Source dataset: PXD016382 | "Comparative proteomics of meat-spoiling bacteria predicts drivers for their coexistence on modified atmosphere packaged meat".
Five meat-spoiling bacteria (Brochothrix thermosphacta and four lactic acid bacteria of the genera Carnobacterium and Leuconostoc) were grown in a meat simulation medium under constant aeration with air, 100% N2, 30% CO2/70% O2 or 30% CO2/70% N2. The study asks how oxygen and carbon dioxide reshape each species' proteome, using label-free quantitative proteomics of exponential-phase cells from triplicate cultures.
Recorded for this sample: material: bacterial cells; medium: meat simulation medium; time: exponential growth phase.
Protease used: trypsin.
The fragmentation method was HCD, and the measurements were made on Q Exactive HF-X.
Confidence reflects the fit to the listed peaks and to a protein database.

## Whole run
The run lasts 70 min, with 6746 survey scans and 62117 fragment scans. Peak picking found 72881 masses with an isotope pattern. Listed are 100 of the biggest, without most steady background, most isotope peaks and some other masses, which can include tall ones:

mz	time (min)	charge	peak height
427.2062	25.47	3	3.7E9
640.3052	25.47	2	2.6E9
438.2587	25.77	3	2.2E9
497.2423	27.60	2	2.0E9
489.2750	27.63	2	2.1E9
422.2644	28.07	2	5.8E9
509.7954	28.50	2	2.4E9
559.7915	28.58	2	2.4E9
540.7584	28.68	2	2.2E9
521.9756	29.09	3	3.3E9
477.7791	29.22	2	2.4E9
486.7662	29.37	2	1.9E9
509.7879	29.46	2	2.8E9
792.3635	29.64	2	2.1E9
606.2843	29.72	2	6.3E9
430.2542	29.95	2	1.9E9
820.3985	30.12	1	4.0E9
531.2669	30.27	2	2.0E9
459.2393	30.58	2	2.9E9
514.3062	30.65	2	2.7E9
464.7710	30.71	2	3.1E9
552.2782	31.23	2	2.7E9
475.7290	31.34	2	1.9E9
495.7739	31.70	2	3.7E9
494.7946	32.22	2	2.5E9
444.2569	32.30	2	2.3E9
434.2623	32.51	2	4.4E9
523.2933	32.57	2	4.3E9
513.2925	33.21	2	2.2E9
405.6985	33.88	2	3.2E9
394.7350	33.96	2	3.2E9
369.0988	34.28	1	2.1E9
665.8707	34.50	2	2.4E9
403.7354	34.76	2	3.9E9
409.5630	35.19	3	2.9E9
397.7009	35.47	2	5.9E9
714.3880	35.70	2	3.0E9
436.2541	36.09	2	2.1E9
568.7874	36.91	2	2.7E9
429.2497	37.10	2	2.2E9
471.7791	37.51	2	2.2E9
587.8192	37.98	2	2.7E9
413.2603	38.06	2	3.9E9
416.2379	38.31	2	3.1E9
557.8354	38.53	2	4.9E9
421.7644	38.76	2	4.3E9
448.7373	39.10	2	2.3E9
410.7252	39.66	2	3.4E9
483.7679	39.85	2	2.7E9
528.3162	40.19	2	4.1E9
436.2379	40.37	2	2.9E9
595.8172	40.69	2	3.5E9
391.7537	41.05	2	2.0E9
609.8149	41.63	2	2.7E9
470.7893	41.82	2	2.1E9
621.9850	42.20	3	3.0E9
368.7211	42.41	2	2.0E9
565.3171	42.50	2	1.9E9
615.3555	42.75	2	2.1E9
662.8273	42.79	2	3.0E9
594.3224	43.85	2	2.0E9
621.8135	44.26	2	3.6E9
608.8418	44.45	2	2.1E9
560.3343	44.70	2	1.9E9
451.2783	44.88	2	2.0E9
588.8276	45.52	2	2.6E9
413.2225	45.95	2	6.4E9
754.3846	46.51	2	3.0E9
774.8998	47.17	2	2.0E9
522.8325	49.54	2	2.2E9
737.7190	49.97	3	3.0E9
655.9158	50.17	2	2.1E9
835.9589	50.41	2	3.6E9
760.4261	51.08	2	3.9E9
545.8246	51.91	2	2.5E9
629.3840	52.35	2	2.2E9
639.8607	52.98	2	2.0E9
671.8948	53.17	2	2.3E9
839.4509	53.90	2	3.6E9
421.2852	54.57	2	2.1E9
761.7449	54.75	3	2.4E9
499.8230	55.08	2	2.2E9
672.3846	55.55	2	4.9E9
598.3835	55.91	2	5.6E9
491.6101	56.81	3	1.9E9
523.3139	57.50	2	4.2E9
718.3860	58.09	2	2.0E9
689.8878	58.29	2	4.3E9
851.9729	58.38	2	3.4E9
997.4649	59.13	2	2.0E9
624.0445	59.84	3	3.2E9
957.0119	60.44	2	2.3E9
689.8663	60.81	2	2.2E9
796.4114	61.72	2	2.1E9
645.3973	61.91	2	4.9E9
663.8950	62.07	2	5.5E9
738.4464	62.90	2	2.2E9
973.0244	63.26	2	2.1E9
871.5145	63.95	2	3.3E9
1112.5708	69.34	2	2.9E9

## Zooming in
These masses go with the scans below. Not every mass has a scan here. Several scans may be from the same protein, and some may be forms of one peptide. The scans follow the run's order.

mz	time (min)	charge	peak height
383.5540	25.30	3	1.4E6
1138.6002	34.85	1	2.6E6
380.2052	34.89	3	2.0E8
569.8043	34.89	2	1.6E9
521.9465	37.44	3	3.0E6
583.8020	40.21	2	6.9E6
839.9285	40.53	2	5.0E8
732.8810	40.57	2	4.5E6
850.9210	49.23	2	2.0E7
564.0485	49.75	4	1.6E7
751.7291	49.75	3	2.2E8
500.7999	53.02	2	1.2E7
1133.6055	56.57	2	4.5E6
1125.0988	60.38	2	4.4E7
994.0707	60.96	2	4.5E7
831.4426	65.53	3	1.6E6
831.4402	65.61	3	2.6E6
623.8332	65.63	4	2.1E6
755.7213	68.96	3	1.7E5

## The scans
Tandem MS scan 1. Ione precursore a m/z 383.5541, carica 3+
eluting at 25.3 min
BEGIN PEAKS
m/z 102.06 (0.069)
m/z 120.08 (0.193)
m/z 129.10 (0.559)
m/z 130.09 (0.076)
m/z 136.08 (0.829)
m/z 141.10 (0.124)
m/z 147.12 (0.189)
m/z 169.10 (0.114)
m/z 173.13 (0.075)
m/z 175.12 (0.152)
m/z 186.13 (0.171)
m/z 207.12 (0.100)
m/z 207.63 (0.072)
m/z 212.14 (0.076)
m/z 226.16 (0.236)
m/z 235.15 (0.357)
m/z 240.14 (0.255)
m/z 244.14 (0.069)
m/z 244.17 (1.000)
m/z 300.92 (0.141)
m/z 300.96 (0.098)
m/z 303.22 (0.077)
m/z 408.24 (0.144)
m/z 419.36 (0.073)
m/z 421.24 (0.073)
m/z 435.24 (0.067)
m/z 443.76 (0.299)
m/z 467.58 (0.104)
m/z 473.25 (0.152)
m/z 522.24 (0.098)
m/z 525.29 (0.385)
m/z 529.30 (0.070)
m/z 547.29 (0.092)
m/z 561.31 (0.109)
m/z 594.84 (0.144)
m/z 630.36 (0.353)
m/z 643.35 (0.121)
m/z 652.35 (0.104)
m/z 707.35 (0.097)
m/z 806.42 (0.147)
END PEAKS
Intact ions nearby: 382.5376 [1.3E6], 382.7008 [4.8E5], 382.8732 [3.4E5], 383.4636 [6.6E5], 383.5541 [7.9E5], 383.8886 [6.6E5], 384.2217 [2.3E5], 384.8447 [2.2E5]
First choice: VYAK[Carbamidomethyl]TGEVPK
How sure: 75%
Other possibilities: anything else (confidence 25%)
From: Small ribosomal subunit protein uS8 (rpsH, A0A2R7ZUB7), if the peptide is right
Peak labels: 147.12 -> y1 | 244.17 -> y2 | 529.30 -> y5 | 630.36 -> y6 | 408.24 -> y7^2 | 443.76 -> y8^2 | 525.29 -> y9^2 | 806.42 -> b7 | 129.10 -> y1-H2O | 130.09 -> y1-NH3 | 226.16 -> y2-H2O | 435.24 -> y8-NH3^2 | 235.15 -> a2 | 102.06 -> immonium E | 136.08 -> immonium Y

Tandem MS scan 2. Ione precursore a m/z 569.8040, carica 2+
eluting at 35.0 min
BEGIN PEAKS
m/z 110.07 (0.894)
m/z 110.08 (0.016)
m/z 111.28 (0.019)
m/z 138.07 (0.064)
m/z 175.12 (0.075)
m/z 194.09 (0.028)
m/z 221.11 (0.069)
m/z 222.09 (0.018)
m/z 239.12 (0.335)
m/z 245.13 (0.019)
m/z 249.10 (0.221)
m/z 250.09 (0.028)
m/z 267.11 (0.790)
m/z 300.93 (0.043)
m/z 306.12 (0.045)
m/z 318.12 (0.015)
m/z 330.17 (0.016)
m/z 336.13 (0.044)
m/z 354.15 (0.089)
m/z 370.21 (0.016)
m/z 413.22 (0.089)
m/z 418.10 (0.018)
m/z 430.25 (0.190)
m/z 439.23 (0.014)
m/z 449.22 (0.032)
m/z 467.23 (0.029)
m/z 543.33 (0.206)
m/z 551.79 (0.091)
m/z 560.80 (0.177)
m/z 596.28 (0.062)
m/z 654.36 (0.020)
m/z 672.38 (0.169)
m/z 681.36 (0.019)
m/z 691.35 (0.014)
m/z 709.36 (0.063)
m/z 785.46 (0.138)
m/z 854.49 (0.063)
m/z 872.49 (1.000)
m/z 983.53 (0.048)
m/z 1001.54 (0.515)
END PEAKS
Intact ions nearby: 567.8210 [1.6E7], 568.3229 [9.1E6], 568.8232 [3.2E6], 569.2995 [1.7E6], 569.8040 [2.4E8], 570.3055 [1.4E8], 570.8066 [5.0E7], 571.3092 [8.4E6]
First choice: HESLELPASR
How sure: 99%
Other possibilities: n/a
From: Small ribosomal subunit protein uS8 (rpsH, A0A2R7ZUB7)
Peak labels: 175.12 -> y1 | 430.25 -> y4 | 543.33 -> y5 | 672.38 -> y6 | 785.46 -> y7 | 872.49 -> y8 | 1001.54 -> y9 | 267.11 -> b2 | 354.15 -> b3 | 467.23 -> b4 | 596.28 -> b5 | 709.36 -> b6 | 439.23 -> b8^2 | 245.13 -> y2-NH3 | 413.22 -> y4-NH3 | 654.36 -> y6-H2O | 854.49 -> y8-H2O | 983.53 -> y9-H2O | 249.10 -> b2-H2O | 336.13 -> b3-H2O | 449.22 -> b4-H2O | 691.35 -> b6-H2O | 239.12 -> a2 | 681.36 -> a6 | 560.80 -> precursor-H2O^2 | 330.17 -> int. ESL | 110.07 -> immonium H

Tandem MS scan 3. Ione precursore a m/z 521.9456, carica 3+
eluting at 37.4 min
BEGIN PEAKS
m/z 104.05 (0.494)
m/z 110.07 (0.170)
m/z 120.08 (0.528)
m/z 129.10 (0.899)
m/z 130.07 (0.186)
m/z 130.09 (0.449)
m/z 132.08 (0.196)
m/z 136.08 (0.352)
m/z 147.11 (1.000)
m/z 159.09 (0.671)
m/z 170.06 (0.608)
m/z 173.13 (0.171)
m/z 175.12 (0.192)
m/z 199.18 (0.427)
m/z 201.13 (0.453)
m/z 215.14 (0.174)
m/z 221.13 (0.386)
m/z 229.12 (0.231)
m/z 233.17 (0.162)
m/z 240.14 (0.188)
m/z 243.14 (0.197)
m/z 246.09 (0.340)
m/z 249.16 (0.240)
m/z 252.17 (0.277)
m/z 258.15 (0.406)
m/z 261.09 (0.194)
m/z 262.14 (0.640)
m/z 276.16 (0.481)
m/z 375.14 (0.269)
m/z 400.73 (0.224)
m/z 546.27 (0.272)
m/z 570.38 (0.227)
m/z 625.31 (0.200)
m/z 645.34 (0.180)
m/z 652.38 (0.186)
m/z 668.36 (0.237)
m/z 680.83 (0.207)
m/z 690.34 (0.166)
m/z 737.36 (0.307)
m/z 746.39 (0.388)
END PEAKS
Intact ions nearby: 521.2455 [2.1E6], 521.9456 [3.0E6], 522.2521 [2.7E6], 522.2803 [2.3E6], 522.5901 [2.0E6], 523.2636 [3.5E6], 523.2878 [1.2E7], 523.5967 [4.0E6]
First choice: no confident match

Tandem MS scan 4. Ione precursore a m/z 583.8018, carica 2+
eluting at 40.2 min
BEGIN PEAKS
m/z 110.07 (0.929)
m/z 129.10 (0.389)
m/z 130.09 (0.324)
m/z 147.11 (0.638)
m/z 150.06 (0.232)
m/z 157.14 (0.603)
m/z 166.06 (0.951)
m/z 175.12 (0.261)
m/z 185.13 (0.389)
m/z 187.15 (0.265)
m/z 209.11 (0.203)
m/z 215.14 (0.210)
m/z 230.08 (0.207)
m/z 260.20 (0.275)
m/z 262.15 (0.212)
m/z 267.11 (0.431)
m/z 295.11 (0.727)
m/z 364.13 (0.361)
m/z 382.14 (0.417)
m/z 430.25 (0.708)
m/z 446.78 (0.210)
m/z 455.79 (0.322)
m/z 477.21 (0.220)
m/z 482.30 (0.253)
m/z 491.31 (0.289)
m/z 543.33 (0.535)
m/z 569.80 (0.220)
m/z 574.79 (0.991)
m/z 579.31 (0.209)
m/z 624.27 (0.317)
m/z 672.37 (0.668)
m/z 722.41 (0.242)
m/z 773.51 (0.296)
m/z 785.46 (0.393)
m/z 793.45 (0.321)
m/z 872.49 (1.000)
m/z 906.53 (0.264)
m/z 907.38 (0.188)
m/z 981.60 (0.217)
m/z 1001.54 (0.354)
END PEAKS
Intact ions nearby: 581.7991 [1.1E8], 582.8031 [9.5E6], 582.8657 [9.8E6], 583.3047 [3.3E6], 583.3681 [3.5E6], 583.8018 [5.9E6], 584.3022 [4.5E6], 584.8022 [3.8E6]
Compared with scan 2, this peptide measures about 28.00 Da heavier. The peaks in common include that scan's y1, y4, y5, y6, y7, y8 and y9. Shifted by that mass: scan 2's b2 to 295.11, b3 to 382.14, b5 to 624.27.
First choice: [Formyl]-HESLELPASR
How sure: 90%
Other possibilities: n/a
From: Small ribosomal subunit protein uS8 (rpsH, A0A2R7ZUB7)
Peak labels: 175.12 -> y1 | 262.15 -> y2 | 430.25 -> y4 | 543.33 -> y5 | 672.37 -> y6 | 785.46 -> y7 | 872.49 -> y8 | 1001.54 -> y9 | 166.06 -> b1 | 295.11 -> b2 | 382.14 -> b3 | 624.27 -> b5 | 364.13 -> b3-H2O | 477.21 -> b4-H2O | 267.11 -> a2 | 574.79 -> precursor-H2O^2 | 110.07 -> immonium H

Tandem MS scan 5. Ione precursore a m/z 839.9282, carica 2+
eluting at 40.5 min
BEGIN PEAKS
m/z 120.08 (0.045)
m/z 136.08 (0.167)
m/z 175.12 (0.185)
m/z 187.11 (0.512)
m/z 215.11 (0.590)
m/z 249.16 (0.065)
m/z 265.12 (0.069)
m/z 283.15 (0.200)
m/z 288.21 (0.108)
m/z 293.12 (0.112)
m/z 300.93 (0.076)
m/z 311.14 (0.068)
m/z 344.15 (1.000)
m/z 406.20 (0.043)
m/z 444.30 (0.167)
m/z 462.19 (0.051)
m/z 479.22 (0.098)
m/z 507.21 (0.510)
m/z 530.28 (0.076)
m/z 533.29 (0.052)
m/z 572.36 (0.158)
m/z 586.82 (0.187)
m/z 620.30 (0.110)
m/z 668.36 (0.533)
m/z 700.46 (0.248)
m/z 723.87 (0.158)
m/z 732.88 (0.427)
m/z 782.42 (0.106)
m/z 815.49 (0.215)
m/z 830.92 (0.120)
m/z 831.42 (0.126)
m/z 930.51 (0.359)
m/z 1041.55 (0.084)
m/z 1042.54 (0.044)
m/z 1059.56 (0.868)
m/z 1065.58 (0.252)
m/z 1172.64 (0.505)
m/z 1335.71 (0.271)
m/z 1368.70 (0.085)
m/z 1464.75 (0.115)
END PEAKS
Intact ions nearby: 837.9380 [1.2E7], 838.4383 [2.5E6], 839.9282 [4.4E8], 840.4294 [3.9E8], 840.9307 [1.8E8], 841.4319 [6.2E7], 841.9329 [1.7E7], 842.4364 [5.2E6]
First choice: DVEYIEDDKQGVIR
How sure: 99%
Other possibilities: n/a
From: Small ribosomal subunit protein uS8 (rpsH, A0A2R7ZUB7)
Peak labels: 175.12 -> y1 | 288.21 -> y2 | 444.30 -> y4 | 572.36 -> y5 | 700.46 -> y6 | 815.49 -> y7 | 930.51 -> y8 | 1059.56 -> y9 | 530.28 -> y9^2 | 1172.64 -> y10 | 586.82 -> y10^2 | 1335.71 -> y11 | 668.36 -> y11^2 | 1464.75 -> y12 | 732.88 -> y12^2 | 782.42 -> y13^2 | 215.11 -> b2 | 344.15 -> b3 | 507.21 -> b4 | 620.30 -> b5 | 1041.55 -> y9-H2O | 723.87 -> y12-H2O^2 | 187.11 -> a2 | 479.22 -> a4 | 830.92 -> precursor-H2O^2 | 831.42 -> precursor-NH3^2 | 265.12 -> int. EY-CO | 293.12 -> int. EY | 406.20 -> int. EYI | 136.08 -> immonium Y

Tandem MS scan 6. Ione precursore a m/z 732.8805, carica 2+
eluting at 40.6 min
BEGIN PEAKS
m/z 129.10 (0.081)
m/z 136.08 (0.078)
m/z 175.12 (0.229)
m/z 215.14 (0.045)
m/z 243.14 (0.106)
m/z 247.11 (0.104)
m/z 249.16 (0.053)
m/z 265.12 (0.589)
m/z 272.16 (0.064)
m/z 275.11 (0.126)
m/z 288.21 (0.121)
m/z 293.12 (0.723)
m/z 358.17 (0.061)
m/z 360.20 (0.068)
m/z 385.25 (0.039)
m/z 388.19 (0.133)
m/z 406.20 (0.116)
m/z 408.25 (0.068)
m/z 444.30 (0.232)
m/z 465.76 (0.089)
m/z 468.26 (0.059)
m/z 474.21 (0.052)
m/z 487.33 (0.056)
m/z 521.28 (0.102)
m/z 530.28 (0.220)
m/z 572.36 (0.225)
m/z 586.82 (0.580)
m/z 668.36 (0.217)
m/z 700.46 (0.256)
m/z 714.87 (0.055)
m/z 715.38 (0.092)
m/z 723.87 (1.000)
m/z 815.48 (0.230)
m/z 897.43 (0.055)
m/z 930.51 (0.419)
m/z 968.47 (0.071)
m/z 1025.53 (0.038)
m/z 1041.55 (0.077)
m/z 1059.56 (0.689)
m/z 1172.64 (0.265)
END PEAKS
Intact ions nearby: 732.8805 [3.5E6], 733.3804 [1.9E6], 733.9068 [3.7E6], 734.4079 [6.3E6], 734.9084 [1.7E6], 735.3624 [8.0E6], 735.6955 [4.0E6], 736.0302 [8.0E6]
Compared with scan 5, this peptide measures about 214.10 Da lighter. Shared peaks include scan 5's y6, y7, y8, y9, y9^2, y10, y10^2 and y11^2. Shifted by that mass: that scan's b4 to 293.12 (b2 here), b5 to 406.20 (b3 here).
First choice: EYIEDDKQGVIR
How sure: 99%
Other possibilities: n/a
From: Small ribosomal subunit protein uS8 (rpsH, A0A2R7ZUB7)
Peak labels: 175.12 -> y1 | 288.21 -> y2 | 444.30 -> y4 | 572.36 -> y5 | 700.46 -> y6 | 815.48 -> y7 | 408.25 -> y7^2 | 930.51 -> y8 | 465.76 -> y8^2 | 1059.56 -> y9 | 530.28 -> y9^2 | 1172.64 -> y10 | 586.82 -> y10^2 | 668.36 -> y11^2 | 293.12 -> b2 | 406.20 -> b3 | 1041.55 -> y9-H2O | 521.28 -> y9-H2O^2 | 275.11 -> b2-H2O | 388.19 -> b3-H2O | 265.12 -> a2 | 723.87 -> precursor-H2O^2 | 215.14 -> int. IE-CO | 243.14 -> int. IE | 358.17 -> int. IED | 136.08 -> immonium Y

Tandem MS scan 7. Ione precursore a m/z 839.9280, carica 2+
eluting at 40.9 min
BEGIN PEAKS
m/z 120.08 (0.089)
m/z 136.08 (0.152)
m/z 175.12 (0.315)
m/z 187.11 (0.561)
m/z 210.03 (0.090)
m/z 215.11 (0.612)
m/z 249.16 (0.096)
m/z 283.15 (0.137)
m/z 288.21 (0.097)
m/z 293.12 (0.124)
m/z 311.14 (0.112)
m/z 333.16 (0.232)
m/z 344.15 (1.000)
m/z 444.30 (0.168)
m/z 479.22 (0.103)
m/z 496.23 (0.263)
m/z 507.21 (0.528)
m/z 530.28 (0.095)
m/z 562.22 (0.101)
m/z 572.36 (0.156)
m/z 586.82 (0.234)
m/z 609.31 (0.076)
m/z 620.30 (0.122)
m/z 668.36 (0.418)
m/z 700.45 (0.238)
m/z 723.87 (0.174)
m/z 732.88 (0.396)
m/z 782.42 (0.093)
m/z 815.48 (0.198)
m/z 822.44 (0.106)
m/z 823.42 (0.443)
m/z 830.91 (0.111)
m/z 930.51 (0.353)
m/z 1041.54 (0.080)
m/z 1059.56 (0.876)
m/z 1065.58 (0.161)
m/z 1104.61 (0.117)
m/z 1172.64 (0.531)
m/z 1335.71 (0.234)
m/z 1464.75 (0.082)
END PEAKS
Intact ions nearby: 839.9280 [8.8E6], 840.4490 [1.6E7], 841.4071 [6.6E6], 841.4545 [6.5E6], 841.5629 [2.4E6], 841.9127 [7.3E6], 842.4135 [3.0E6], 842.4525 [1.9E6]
Same precursor as scan 5 and at about the same time. Recurring here: that scan's y9^2, y10, y10^2, y11, y11^2, y12, y12^2 and y13^2.
First choice: DVEYIEDDKQGVIR
How sure: 99%
Other possibilities: n/a
From: Small ribosomal subunit protein uS8 (rpsH, A0A2R7ZUB7)
Peak labels: 175.12 -> y1 | 288.21 -> y2 | 444.30 -> y4 | 572.36 -> y5 | 700.45 -> y6 | 815.48 -> y7 | 930.51 -> y8 | 1059.56 -> y9 | 530.28 -> y9^2 | 1172.64 -> y10 | 586.82 -> y10^2 | 1335.71 -> y11 | 668.36 -> y11^2 | 1464.75 -> y12 | 732.88 -> y12^2 | 782.42 -> y13^2 | 215.11 -> b2 | 344.15 -> b3 | 507.21 -> b4 | 620.30 -> b5 | 1041.54 -> y9-H2O | 723.87 -> y12-H2O^2 | 187.11 -> a2 | 479.22 -> a4 | 293.12 -> int. EY | 136.08 -> immonium Y

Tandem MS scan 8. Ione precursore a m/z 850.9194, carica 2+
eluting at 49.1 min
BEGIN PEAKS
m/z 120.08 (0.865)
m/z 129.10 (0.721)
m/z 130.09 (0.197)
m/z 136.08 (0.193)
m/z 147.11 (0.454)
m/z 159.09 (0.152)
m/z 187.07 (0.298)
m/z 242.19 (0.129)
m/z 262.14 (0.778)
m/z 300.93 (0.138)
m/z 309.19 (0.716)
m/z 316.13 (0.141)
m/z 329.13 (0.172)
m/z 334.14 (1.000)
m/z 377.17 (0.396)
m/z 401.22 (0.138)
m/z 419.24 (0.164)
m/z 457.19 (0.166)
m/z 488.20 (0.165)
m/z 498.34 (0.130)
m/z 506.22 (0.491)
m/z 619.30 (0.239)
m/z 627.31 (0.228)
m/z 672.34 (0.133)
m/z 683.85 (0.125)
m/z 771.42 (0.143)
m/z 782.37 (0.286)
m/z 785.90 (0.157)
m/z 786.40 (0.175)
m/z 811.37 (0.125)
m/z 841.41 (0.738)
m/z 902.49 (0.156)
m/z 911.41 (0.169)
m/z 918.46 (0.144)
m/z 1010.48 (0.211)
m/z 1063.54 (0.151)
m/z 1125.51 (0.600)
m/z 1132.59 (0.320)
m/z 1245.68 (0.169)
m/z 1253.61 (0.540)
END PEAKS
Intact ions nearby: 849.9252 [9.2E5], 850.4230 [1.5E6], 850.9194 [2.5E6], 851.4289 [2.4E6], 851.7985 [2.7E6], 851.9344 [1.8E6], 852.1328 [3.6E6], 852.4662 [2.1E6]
First choice: EGFIKDVEYIEDDK selected as M+1
How sure: 99%
Other possibilities: n/a
From: Small ribosomal subunit protein uS8 (rpsH, A0A2R7ZUB7)
Peak labels: 147.11 -> y1 | 262.14 -> y2 | 377.17 -> y3 | 506.22 -> y4 | 619.30 -> y5 | 782.37 -> y6 | 911.41 -> y7 | 1010.48 -> y8 | 1125.51 -> y9 | 1253.61 -> y10 | 627.31 -> y10^2 | 683.85 -> y11^2 | 785.90 -> y13^2 | 187.07 -> b2 | 334.14 -> b3 | 129.10 -> y1-H2O | 130.09 -> y1-NH3 | 488.20 -> y4-H2O | 316.13 -> b3-H2O | 672.34 -> b6-H2O | 771.42 -> b7-H2O | 841.41 -> precursor-H2O^2 | 242.19 -> int. IK | 120.08 -> immonium F | 136.08 -> immonium Y | 786.40 -> y13^2 isotope

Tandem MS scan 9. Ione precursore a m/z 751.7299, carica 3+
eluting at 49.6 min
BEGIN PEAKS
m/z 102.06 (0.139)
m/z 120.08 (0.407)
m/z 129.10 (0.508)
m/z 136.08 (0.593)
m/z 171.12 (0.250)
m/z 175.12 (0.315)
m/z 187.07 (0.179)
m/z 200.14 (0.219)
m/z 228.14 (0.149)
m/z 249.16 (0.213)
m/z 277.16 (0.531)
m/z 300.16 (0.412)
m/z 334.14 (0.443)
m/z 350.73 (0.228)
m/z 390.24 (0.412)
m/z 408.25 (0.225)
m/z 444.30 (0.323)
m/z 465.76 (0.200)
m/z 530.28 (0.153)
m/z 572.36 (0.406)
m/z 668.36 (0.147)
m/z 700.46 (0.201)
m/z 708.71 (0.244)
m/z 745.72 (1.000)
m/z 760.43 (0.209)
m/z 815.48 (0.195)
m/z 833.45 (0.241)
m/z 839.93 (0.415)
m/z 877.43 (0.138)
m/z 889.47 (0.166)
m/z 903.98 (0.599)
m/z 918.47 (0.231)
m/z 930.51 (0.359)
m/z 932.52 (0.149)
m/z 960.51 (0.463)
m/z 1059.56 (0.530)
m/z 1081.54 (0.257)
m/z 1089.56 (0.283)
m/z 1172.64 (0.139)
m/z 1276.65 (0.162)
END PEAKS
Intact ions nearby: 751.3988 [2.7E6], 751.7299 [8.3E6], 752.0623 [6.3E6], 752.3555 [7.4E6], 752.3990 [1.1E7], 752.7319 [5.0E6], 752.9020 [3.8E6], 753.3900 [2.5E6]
Against scan 5, the neutral mass is about 574.33 Da heavier. Shared peaks include scan 5's y5, y6, y7, y8, y9, y9^2, y10 and y11^2. Shifted by that mass: that scan's b3 to 918.47 (b8 here), b4 to 1081.54 (b9 here).
First choice: EGFIKDVEYIEDDKQGVIR
How sure: 99%
Other possibilities: n/a
From: Small ribosomal subunit protein uS8 (rpsH, A0A2R7ZUB7)
Peak labels: 175.12 -> y1 | 444.30 -> y4 | 572.36 -> y5 | 700.46 -> y6 | 350.73 -> y6^2 | 815.48 -> y7 | 408.25 -> y7^2 | 930.51 -> y8 | 465.76 -> y8^2 | 1059.56 -> y9 | 530.28 -> y9^2 | 1172.64 -> y10 | 668.36 -> y11^2 | 839.93 -> y14^2 | 903.98 -> y15^2 | 960.51 -> y16^2 | 708.71 -> y18^3 | 187.07 -> b2 | 334.14 -> b3 | 918.47 -> b8 | 1081.54 -> b9 | 102.06 -> a1 | 745.72 -> precursor-H2O^3 | 249.16 -> int. YI-CO | 277.16 -> int. YI | 120.08 -> immonium F | 136.08 -> immonium Y

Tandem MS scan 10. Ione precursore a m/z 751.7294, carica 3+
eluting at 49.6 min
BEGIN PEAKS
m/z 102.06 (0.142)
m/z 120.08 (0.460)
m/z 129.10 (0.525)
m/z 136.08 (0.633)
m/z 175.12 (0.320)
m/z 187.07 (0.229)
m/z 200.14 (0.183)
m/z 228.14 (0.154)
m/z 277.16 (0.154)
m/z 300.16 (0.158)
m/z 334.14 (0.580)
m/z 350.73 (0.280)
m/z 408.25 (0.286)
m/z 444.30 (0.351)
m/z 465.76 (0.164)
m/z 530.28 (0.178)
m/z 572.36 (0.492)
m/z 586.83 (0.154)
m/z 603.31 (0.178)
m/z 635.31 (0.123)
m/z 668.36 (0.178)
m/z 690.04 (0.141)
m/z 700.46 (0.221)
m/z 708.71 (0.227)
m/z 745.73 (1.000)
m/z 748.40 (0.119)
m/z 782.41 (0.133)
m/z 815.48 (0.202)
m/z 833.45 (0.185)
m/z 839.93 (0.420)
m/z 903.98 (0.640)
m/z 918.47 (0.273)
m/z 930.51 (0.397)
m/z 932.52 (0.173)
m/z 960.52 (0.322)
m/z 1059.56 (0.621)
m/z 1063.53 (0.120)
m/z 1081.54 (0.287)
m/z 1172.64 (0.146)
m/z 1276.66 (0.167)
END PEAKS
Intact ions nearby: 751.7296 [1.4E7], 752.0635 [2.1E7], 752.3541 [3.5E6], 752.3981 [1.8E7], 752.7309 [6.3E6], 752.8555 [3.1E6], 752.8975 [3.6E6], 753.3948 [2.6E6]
Same precursor as scan 9 and at about the same time. The peaks in common include that scan's y9, y9^2, y10, y11^2, y14^2, y15^2, y16^2 and y18^3.
First choice: EGFIKDVEYIEDDKQGVIR
How sure: 99%
Other possibilities: n/a
From: Small ribosomal subunit protein uS8 (rpsH, A0A2R7ZUB7)
Peak labels: 175.12 -> y1 | 444.30 -> y4 | 572.36 -> y5 | 700.46 -> y6 | 350.73 -> y6^2 | 815.48 -> y7 | 408.25 -> y7^2 | 930.51 -> y8 | 465.76 -> y8^2 | 1059.56 -> y9 | 530.28 -> y9^2 | 1172.64 -> y10 | 586.83 -> y10^2 | 668.36 -> y11^2 | 782.41 -> y13^2 | 839.93 -> y14^2 | 903.98 -> y15^2 | 960.52 -> y16^2 | 708.71 -> y18^3 | 187.07 -> b2 | 334.14 -> b3 | 918.47 -> b8 | 1081.54 -> b9 | 1063.53 -> b9-H2O | 102.06 -> a1 | 745.73 -> precursor-H2O^3 | 277.16 -> int. YI | 120.08 -> immonium F | 136.08 -> immonium Y

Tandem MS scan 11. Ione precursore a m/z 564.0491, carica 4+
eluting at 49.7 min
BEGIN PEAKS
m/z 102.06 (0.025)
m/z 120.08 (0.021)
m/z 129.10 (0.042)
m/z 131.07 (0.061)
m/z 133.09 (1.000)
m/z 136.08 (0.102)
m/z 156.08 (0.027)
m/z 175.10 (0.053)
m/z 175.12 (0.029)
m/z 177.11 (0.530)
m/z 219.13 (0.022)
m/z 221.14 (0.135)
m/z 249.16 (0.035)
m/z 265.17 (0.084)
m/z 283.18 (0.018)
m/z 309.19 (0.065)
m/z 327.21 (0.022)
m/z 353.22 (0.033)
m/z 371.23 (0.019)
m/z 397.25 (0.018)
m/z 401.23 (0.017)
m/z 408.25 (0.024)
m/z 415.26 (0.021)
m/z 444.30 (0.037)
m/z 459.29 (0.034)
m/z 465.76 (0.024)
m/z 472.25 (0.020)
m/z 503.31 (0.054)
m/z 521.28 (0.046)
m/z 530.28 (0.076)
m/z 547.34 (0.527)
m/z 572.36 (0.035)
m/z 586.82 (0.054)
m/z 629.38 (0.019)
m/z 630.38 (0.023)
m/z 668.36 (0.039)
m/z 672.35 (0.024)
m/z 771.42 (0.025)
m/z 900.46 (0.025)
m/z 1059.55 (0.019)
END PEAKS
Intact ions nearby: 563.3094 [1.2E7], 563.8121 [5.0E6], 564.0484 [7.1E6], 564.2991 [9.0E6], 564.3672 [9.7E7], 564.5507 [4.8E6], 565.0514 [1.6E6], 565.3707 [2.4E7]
Same neutral mass as scan 9, in a different charge state and at about the same time. Shared peaks include that scan's y1, y4, y5, y7^2, y8^2, y9, y9^2 and y11^2.
First choice: EGFIKDVEYIEDDKQGVIR
How sure: 90%
Other possibilities: n/a
From: Small ribosomal subunit protein uS8 (rpsH, A0A2R7ZUB7)
Peak labels: 175.12 -> y1 | 444.30 -> y4 | 572.36 -> y5 | 408.25 -> y7^2 | 465.76 -> y8^2 | 1059.55 -> y9 | 530.28 -> y9^2 | 586.82 -> y10^2 | 668.36 -> y11^2 | 521.28 -> y9-H2O^2 | 672.35 -> b6-H2O | 771.42 -> b7-H2O | 900.46 -> b8-H2O | 102.06 -> a1 | 120.08 -> immonium F | 136.08 -> immonium Y

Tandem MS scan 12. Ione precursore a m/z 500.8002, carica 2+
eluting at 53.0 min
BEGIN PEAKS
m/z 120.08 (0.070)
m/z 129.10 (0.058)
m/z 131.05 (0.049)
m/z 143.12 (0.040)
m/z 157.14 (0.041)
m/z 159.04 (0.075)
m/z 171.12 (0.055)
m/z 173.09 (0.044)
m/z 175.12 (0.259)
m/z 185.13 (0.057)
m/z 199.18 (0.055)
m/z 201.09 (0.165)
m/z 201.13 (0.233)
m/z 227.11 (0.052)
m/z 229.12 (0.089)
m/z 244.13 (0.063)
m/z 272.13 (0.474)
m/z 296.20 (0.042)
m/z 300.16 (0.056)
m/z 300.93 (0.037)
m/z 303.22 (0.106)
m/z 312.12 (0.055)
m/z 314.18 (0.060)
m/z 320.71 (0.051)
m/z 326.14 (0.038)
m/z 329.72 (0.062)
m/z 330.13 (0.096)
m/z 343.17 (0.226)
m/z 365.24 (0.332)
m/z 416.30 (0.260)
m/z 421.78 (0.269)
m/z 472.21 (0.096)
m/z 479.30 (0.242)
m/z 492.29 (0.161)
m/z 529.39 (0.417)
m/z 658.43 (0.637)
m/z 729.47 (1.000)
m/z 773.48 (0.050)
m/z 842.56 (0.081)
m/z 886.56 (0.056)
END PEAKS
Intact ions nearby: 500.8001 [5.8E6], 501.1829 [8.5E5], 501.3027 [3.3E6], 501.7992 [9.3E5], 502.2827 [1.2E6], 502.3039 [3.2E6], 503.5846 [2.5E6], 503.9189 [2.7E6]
First choice: [Carbamyl]-DIAEILKR
How sure: 90%
Other possibilities: n/a
From: Small ribosomal subunit protein uS8 (rpsH, A0A2R7ZUB7)
Peak labels: 175.12 -> y1 | 303.22 -> y2 | 416.30 -> y3 | 529.39 -> y4 | 658.43 -> y5 | 329.72 -> y5^2 | 729.47 -> y6 | 365.24 -> y6^2 | 842.56 -> y7 | 421.78 -> y7^2 | 159.04 -> b1 | 272.13 -> b2 | 343.17 -> b3 | 472.21 -> b4 | 320.71 -> y5-H2O^2 | 131.05 -> a1 | 244.13 -> a2 | 492.29 -> precursor-NH3^2 | 157.14 -> int. IA-CO | 173.09 -> int. AE-CO | 185.13 -> int. IA | 201.09 -> int. AE | 314.18 -> int. IAE

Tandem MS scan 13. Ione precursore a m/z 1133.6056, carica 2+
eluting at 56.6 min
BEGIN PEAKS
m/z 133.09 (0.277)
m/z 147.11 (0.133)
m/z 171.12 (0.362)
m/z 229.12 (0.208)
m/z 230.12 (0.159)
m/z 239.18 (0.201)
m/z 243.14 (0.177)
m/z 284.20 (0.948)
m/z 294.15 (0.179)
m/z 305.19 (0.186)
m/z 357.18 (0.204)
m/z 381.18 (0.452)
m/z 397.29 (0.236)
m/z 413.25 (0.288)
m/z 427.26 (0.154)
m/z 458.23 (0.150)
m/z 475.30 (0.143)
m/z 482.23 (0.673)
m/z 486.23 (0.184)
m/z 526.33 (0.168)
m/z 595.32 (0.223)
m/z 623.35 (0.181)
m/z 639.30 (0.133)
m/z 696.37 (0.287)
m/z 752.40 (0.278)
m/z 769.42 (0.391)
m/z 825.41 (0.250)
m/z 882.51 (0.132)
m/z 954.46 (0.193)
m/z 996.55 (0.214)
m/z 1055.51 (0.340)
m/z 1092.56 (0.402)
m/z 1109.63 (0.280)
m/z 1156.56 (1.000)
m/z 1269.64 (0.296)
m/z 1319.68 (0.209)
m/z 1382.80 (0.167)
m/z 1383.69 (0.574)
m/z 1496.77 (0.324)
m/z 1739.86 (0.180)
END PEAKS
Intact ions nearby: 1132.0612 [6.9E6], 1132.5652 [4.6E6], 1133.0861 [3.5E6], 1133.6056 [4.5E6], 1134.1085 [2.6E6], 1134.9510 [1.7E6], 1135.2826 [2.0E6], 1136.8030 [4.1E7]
First choice: VAILENELNITTEETLTSM[Oxidation]K selected as M+1
How sure: 99%
Other possibilities: n/a
From: Uncharacterized protein (CKN69_12280, A0A2R8A1G8)
Peak labels: 147.11 -> y1 | 294.15 -> y2 | 381.18 -> y3 | 482.23 -> y4 | 595.32 -> y5 | 696.37 -> y6 | 825.41 -> y7 | 954.46 -> y8 | 1055.51 -> y9 | 1156.56 -> y10 | 1269.64 -> y11 | 1383.69 -> y12 | 1496.77 -> y13 | 1739.86 -> y15 | 171.12 -> b2 | 284.20 -> b3 | 397.29 -> b4 | 526.33 -> b5 | 769.42 -> b7 | 882.51 -> b8 | 996.55 -> b9 | 1109.63 -> b10 | 1092.56 -> y10-CH4SO | 1319.68 -> y12-CH4SO | 623.35 -> b6-NH3 | 752.40 -> b7-NH3 | 243.14 -> int. LE | 357.18 -> int. LEN | 427.26 -> int. AILE | 486.23 -> int. LENE

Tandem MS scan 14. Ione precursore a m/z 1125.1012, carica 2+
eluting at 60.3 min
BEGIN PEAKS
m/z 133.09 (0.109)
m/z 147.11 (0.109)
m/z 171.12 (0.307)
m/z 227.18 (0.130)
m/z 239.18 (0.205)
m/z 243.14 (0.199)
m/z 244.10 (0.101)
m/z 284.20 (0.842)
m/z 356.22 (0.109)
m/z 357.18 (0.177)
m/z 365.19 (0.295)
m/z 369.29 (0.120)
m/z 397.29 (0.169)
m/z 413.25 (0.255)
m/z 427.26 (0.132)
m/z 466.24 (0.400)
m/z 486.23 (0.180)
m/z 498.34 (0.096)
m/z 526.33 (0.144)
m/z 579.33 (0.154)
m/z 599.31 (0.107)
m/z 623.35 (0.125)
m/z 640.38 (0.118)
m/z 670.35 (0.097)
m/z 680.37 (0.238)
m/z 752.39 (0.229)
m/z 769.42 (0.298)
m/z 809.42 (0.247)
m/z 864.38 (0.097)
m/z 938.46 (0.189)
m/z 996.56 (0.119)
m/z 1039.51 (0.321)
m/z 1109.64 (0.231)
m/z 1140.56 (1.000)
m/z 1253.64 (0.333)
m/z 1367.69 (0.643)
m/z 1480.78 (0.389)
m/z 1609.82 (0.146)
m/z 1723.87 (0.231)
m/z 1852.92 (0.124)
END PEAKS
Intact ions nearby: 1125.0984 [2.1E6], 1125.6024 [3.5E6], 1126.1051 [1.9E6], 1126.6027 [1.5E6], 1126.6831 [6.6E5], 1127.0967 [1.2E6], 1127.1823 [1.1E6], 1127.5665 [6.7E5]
First choice: VAILENELNITTEETLTSMK
How sure: 99%
Other possibilities: n/a
From: Uncharacterized protein (CKN69_12280, A0A2R8A1G8)
Peak labels: 147.11 -> y1 | 365.19 -> y3 | 466.24 -> y4 | 579.33 -> y5 | 680.37 -> y6 | 809.42 -> y7 | 938.46 -> y8 | 1039.51 -> y9 | 1140.56 -> y10 | 1253.64 -> y11 | 1367.69 -> y12 | 1480.78 -> y13 | 1609.82 -> y14 | 1723.87 -> y15 | 1852.92 -> y16 | 171.12 -> b2 | 284.20 -> b3 | 397.29 -> b4 | 526.33 -> b5 | 769.42 -> b7 | 996.56 -> b9 | 1109.64 -> b10 | 623.35 -> b6-NH3 | 752.39 -> b7-NH3 | 369.29 -> a4 | 498.34 -> a5 | 227.18 -> int. IL | 243.14 -> int. LE | 244.10 -> int. EN | 356.22 -> int. ILE | 357.18 -> int. LEN | 427.26 -> int. AILE | 486.23 -> int. LENE

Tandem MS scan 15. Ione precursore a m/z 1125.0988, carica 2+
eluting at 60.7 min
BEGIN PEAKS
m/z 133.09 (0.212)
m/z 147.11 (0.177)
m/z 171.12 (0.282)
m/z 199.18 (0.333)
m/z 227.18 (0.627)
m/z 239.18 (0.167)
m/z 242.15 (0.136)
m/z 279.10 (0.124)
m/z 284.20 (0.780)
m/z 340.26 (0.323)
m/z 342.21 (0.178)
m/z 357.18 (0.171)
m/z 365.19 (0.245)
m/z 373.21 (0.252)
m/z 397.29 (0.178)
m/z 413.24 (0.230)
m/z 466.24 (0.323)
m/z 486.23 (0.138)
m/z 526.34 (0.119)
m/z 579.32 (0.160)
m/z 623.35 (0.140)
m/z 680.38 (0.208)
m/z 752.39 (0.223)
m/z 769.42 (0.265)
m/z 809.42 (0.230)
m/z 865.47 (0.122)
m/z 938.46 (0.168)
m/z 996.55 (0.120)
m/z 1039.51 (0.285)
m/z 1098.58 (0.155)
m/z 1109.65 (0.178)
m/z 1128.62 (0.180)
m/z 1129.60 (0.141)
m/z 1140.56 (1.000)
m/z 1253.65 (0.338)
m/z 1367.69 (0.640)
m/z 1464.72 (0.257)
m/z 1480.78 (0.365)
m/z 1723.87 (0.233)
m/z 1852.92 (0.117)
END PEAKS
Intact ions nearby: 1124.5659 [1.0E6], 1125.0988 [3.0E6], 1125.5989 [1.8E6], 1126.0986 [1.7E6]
Same precursor as scan 14 and at about the same time. Shared peaks include scan 14's y8, y9, y10, y11, y12, y13, y15 and y16.
First choice: VAILENELNITTEETLTSMK
How sure: 99%
Other possibilities: n/a
From: Uncharacterized protein (CKN69_12280, A0A2R8A1G8)
Peak labels: 147.11 -> y1 | 365.19 -> y3 | 466.24 -> y4 | 579.32 -> y5 | 680.38 -> y6 | 809.42 -> y7 | 938.46 -> y8 | 1039.51 -> y9 | 1140.56 -> y10 | 1253.65 -> y11 | 1367.69 -> y12 | 1480.78 -> y13 | 1723.87 -> y15 | 1852.92 -> y16 | 171.12 -> b2 | 284.20 -> b3 | 397.29 -> b4 | 526.34 -> b5 | 769.42 -> b7 | 996.55 -> b9 | 1109.65 -> b10 | 623.35 -> b6-NH3 | 752.39 -> b7-NH3 | 865.47 -> b8-NH3 | 199.18 -> int. IL-CO | 227.18 -> int. IL | 357.18 -> int. LEN | 486.23 -> int. LENE

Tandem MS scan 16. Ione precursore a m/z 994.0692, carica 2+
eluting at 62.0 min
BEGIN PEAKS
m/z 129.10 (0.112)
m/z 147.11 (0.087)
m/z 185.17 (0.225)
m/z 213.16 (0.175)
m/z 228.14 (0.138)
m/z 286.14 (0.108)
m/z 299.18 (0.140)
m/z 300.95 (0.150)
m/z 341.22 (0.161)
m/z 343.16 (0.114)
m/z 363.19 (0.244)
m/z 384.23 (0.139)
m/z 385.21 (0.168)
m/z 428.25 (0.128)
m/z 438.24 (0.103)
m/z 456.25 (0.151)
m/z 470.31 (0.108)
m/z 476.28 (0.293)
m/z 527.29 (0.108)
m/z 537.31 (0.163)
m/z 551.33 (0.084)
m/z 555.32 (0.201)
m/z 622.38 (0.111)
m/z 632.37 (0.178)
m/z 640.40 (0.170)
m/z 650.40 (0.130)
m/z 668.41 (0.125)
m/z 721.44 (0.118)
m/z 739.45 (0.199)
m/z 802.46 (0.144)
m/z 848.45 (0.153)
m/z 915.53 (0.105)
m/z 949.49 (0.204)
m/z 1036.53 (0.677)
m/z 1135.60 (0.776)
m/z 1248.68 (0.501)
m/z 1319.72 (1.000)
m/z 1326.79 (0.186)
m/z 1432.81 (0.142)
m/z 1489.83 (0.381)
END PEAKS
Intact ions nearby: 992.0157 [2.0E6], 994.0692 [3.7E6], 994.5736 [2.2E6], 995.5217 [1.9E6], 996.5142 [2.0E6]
First choice: VLN[Deamidated]GLGIAIVSTSEGVITDK
How sure: 95%
Other possibilities: n/a
From: Small ribosomal subunit protein uS8 (rpsH, A0A2R7ZUB7)
Peak labels: 147.11 -> y1 | 363.19 -> y3 | 476.28 -> y4 | 632.37 -> y6 | 848.45 -> y8 | 949.49 -> y9 | 1036.53 -> y10 | 1135.60 -> y11 | 1248.68 -> y12 | 1319.72 -> y13 | 1432.81 -> y14 | 1489.83 -> y15 | 213.16 -> b2 | 385.21 -> b4 | 555.32 -> b6 | 668.41 -> b7 | 739.45 -> b8 | 129.10 -> y1-H2O | 537.31 -> b6-H2O | 650.40 -> b7-H2O | 721.44 -> b8-H2O | 185.17 -> a2 | 228.14 -> int. GLG | 286.14 -> int. LN[Deamidated]G | 341.22 -> int. GLGI | 343.16 -> int. N[Deamidated]GLG

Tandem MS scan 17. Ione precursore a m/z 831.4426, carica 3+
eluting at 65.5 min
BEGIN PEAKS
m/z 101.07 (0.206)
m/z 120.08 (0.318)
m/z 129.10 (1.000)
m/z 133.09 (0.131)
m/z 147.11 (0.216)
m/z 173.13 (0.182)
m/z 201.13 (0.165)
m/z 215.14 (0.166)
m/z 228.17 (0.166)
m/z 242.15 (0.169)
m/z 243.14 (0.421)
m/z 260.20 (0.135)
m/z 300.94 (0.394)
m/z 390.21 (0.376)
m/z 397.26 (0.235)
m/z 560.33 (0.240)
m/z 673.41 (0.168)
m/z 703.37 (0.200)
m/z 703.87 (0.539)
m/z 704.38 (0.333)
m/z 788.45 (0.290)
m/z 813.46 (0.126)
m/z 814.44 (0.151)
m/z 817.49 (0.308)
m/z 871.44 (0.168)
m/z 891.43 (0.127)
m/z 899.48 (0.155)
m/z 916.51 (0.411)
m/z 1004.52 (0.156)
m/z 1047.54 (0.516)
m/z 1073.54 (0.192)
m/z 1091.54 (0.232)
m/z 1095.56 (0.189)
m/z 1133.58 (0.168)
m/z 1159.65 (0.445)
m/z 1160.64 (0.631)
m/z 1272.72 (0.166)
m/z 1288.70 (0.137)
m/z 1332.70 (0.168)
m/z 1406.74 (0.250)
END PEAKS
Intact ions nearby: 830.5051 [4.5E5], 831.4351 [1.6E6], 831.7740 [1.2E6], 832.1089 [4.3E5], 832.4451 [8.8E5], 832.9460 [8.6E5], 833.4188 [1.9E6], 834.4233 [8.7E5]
First choice: VKEEFEELSLQLMQDIYHLK
How sure: 99%
Other possibilities: n/a
From: Uncharacterized protein (CKN69_12280, A0A2R8A1G8)
Peak labels: 147.11 -> y1 | 260.20 -> y2 | 397.26 -> y3 | 560.33 -> y4 | 673.41 -> y5 | 1047.54 -> y8 | 1160.64 -> y9 | 1288.70 -> y10 | 228.17 -> b2 | 891.43 -> b7 | 1091.54 -> b9 | 1332.70 -> b11 | 129.10 -> y1-H2O | 899.48 -> y7-NH3 | 1073.54 -> b9-H2O | 101.07 -> immonium Q | 120.08 -> immonium F

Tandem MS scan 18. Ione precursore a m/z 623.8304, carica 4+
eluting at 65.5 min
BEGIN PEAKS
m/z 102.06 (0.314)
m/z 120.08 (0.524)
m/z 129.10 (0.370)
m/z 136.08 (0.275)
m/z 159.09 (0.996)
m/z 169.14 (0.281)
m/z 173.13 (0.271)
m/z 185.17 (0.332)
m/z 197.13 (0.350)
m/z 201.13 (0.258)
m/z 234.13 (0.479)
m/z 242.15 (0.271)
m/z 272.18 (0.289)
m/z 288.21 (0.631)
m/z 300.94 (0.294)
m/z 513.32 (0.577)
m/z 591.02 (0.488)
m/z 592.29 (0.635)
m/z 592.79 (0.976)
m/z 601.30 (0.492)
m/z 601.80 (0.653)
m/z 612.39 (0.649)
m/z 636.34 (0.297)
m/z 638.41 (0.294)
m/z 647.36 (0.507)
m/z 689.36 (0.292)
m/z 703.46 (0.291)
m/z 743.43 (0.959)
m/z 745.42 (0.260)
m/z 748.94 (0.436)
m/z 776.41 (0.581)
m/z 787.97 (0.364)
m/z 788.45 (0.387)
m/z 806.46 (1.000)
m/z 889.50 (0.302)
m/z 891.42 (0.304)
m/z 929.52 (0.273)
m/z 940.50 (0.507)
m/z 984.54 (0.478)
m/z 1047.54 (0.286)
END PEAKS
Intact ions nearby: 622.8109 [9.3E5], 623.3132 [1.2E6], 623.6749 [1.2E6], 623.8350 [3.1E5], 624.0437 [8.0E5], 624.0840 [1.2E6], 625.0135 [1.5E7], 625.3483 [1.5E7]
First choice: VKEEFEELSLQLMQDIYHLK
How sure: 60%
Other possibilities: anything else (confidence 40%)
From: Uncharacterized protein (CKN69_12280, A0A2R8A1G8), if the peptide is right
Peak labels: 1047.54 -> y8 | 891.42 -> b7 | 129.10 -> y1-H2O | 636.34 -> y10-NH3^2 | 120.08 -> immonium F | 136.08 -> immonium Y

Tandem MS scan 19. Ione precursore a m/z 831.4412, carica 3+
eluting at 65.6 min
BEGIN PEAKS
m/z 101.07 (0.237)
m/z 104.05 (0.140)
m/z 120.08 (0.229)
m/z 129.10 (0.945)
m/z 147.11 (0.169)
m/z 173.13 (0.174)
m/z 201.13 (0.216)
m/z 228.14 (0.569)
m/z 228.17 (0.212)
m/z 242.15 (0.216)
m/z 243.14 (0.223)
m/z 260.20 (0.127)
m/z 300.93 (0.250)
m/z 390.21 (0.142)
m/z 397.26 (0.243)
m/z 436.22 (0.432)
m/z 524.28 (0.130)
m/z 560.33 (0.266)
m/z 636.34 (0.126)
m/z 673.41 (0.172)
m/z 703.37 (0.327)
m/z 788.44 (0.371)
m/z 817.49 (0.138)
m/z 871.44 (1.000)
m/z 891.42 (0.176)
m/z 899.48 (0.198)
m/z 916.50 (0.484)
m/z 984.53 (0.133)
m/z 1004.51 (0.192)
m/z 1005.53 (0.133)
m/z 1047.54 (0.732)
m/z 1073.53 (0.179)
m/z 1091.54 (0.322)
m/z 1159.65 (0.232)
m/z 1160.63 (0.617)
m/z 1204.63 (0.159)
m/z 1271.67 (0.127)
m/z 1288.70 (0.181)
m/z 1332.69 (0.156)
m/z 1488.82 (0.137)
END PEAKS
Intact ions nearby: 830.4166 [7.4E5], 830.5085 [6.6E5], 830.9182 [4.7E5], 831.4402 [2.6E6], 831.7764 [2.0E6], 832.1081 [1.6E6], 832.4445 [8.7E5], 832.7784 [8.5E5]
The same precursor as scan 17 and at about the same time. Shared peaks include that scan's y1, y2, y3, y4, y5, y8, y9 and y10.
First choice: VKEEFEELSLQLMQDIYHLK
How sure: 99%
Other possibilities: n/a
From: Uncharacterized protein (CKN69_12280, A0A2R8A1G8)
Peak labels: 147.11 -> y1 | 260.20 -> y2 | 397.26 -> y3 | 560.33 -> y4 | 673.41 -> y5 | 788.44 -> y6 | 916.50 -> y7 | 1047.54 -> y8 | 524.28 -> y8^2 | 1160.63 -> y9 | 1288.70 -> y10 | 1488.82 -> y12 | 228.17 -> b2 | 891.42 -> b7 | 1004.51 -> b8 | 1091.54 -> b9 | 1204.63 -> b10 | 1332.69 -> b11 | 129.10 -> y1-H2O | 899.48 -> y7-NH3 | 1271.67 -> y10-NH3 | 636.34 -> y10-NH3^2 | 1073.53 -> b9-H2O | 173.13 -> int. LS-CO | 201.13 -> int. LS | 242.15 -> int. LQ | 243.14 -> int. EL | 101.07 -> immonium Q | 104.05 -> immonium M | 120.08 -> immonium F

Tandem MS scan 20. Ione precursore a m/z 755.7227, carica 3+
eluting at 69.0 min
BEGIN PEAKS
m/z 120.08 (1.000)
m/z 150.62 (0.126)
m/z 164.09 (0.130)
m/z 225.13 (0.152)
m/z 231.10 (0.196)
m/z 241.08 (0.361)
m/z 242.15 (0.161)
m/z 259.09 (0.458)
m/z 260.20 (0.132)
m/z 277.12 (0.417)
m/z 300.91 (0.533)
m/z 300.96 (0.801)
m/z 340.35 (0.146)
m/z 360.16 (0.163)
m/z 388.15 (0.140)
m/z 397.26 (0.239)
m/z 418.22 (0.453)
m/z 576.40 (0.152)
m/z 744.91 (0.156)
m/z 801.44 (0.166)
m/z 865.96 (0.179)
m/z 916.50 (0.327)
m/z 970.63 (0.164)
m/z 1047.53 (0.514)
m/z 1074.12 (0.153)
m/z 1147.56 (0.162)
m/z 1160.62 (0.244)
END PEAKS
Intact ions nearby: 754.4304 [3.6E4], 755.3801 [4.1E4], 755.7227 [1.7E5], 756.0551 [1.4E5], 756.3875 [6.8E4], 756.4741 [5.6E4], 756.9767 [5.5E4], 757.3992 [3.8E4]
Compared with scan 19, the neutral mass is about 227.16 Da lighter. Shared peaks include that scan's y2, y3, y7, y8 and y9.
First choice: EEFEELSLQLMQDIYHLK
How sure: 99%
Other possibilities: n/a
From: Uncharacterized protein (CKN69_12280, A0A2R8A1G8)
Peak labels: 260.20 -> y2 | 397.26 -> y3 | 916.50 -> y7 | 1047.53 -> y8 | 1160.62 -> y9 | 744.91 -> y12^2 | 801.44 -> y13^2 | 865.96 -> y14^2 | 259.09 -> b2 | 241.08 -> b2-H2O | 388.15 -> b3-H2O | 231.10 -> a2 | 242.15 -> int. LQ | 277.12 -> int. EF | 120.08 -> immonium F

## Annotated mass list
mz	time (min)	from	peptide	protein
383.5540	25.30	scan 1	VYAK[Carbamidomethyl]TGEVPK (uncertain)	rpsH, if the peptide is right
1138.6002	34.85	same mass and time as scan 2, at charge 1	HESLELPASR	rpsH
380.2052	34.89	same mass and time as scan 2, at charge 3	HESLELPASR	rpsH
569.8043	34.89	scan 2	HESLELPASR	rpsH
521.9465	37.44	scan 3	unlabelled	-
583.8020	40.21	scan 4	[Formyl]-HESLELPASR	rpsH
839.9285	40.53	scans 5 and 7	DVEYIEDDKQGVIR	rpsH
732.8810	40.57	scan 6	EYIEDDKQGVIR	rpsH
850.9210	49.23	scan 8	EGFIKDVEYIEDDK selected as M+1	rpsH
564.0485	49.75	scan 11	EGFIKDVEYIEDDKQGVIR	rpsH
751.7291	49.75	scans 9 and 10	EGFIKDVEYIEDDKQGVIR	rpsH
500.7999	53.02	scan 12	[Carbamyl]-DIAEILKR	rpsH
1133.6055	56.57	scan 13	VAILENELNITTEETLTSM[Oxidation]K selected as M+1	Uncharacterized protein (A0A2R8A1G8)
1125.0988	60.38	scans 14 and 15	VAILENELNITTEETLTSMK	Uncharacterized protein (A0A2R8A1G8)
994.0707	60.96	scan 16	VLN[Deamidated]GLGIAIVSTSEGVITDK	rpsH
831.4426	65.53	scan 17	VKEEFEELSLQLMQDIYHLK	Uncharacterized protein (A0A2R8A1G8)
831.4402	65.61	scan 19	VKEEFEELSLQLMQDIYHLK	Uncharacterized protein (A0A2R8A1G8)
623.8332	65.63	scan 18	VKEEFEELSLQLMQDIYHLK (uncertain)	Uncharacterized protein (A0A2R8A1G8), if the peptide is right
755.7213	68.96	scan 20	EEFEELSLQLMQDIYHLK	Uncharacterized protein (A0A2R8A1G8)

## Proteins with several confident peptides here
- Scans 2, 4, 5, 6, 7, 8, 9, 10, 11, 12 and 16: 7 peptides of Small ribosomal subunit protein uS8 (rpsH, A0A2R7ZUB7). These scans cover residues 22-31, 35-61 and 97-116 of its 132 residues. Scan 1 may belong here too.
- Scans 13, 14, 15, 17, 19 and 20: 3 peptides of Uncharacterized protein (CKN69_12280, A0A2R8A1G8). These scans cover residues 31-50 and 53-72 of its 116 residues. Scan 18 may belong here too.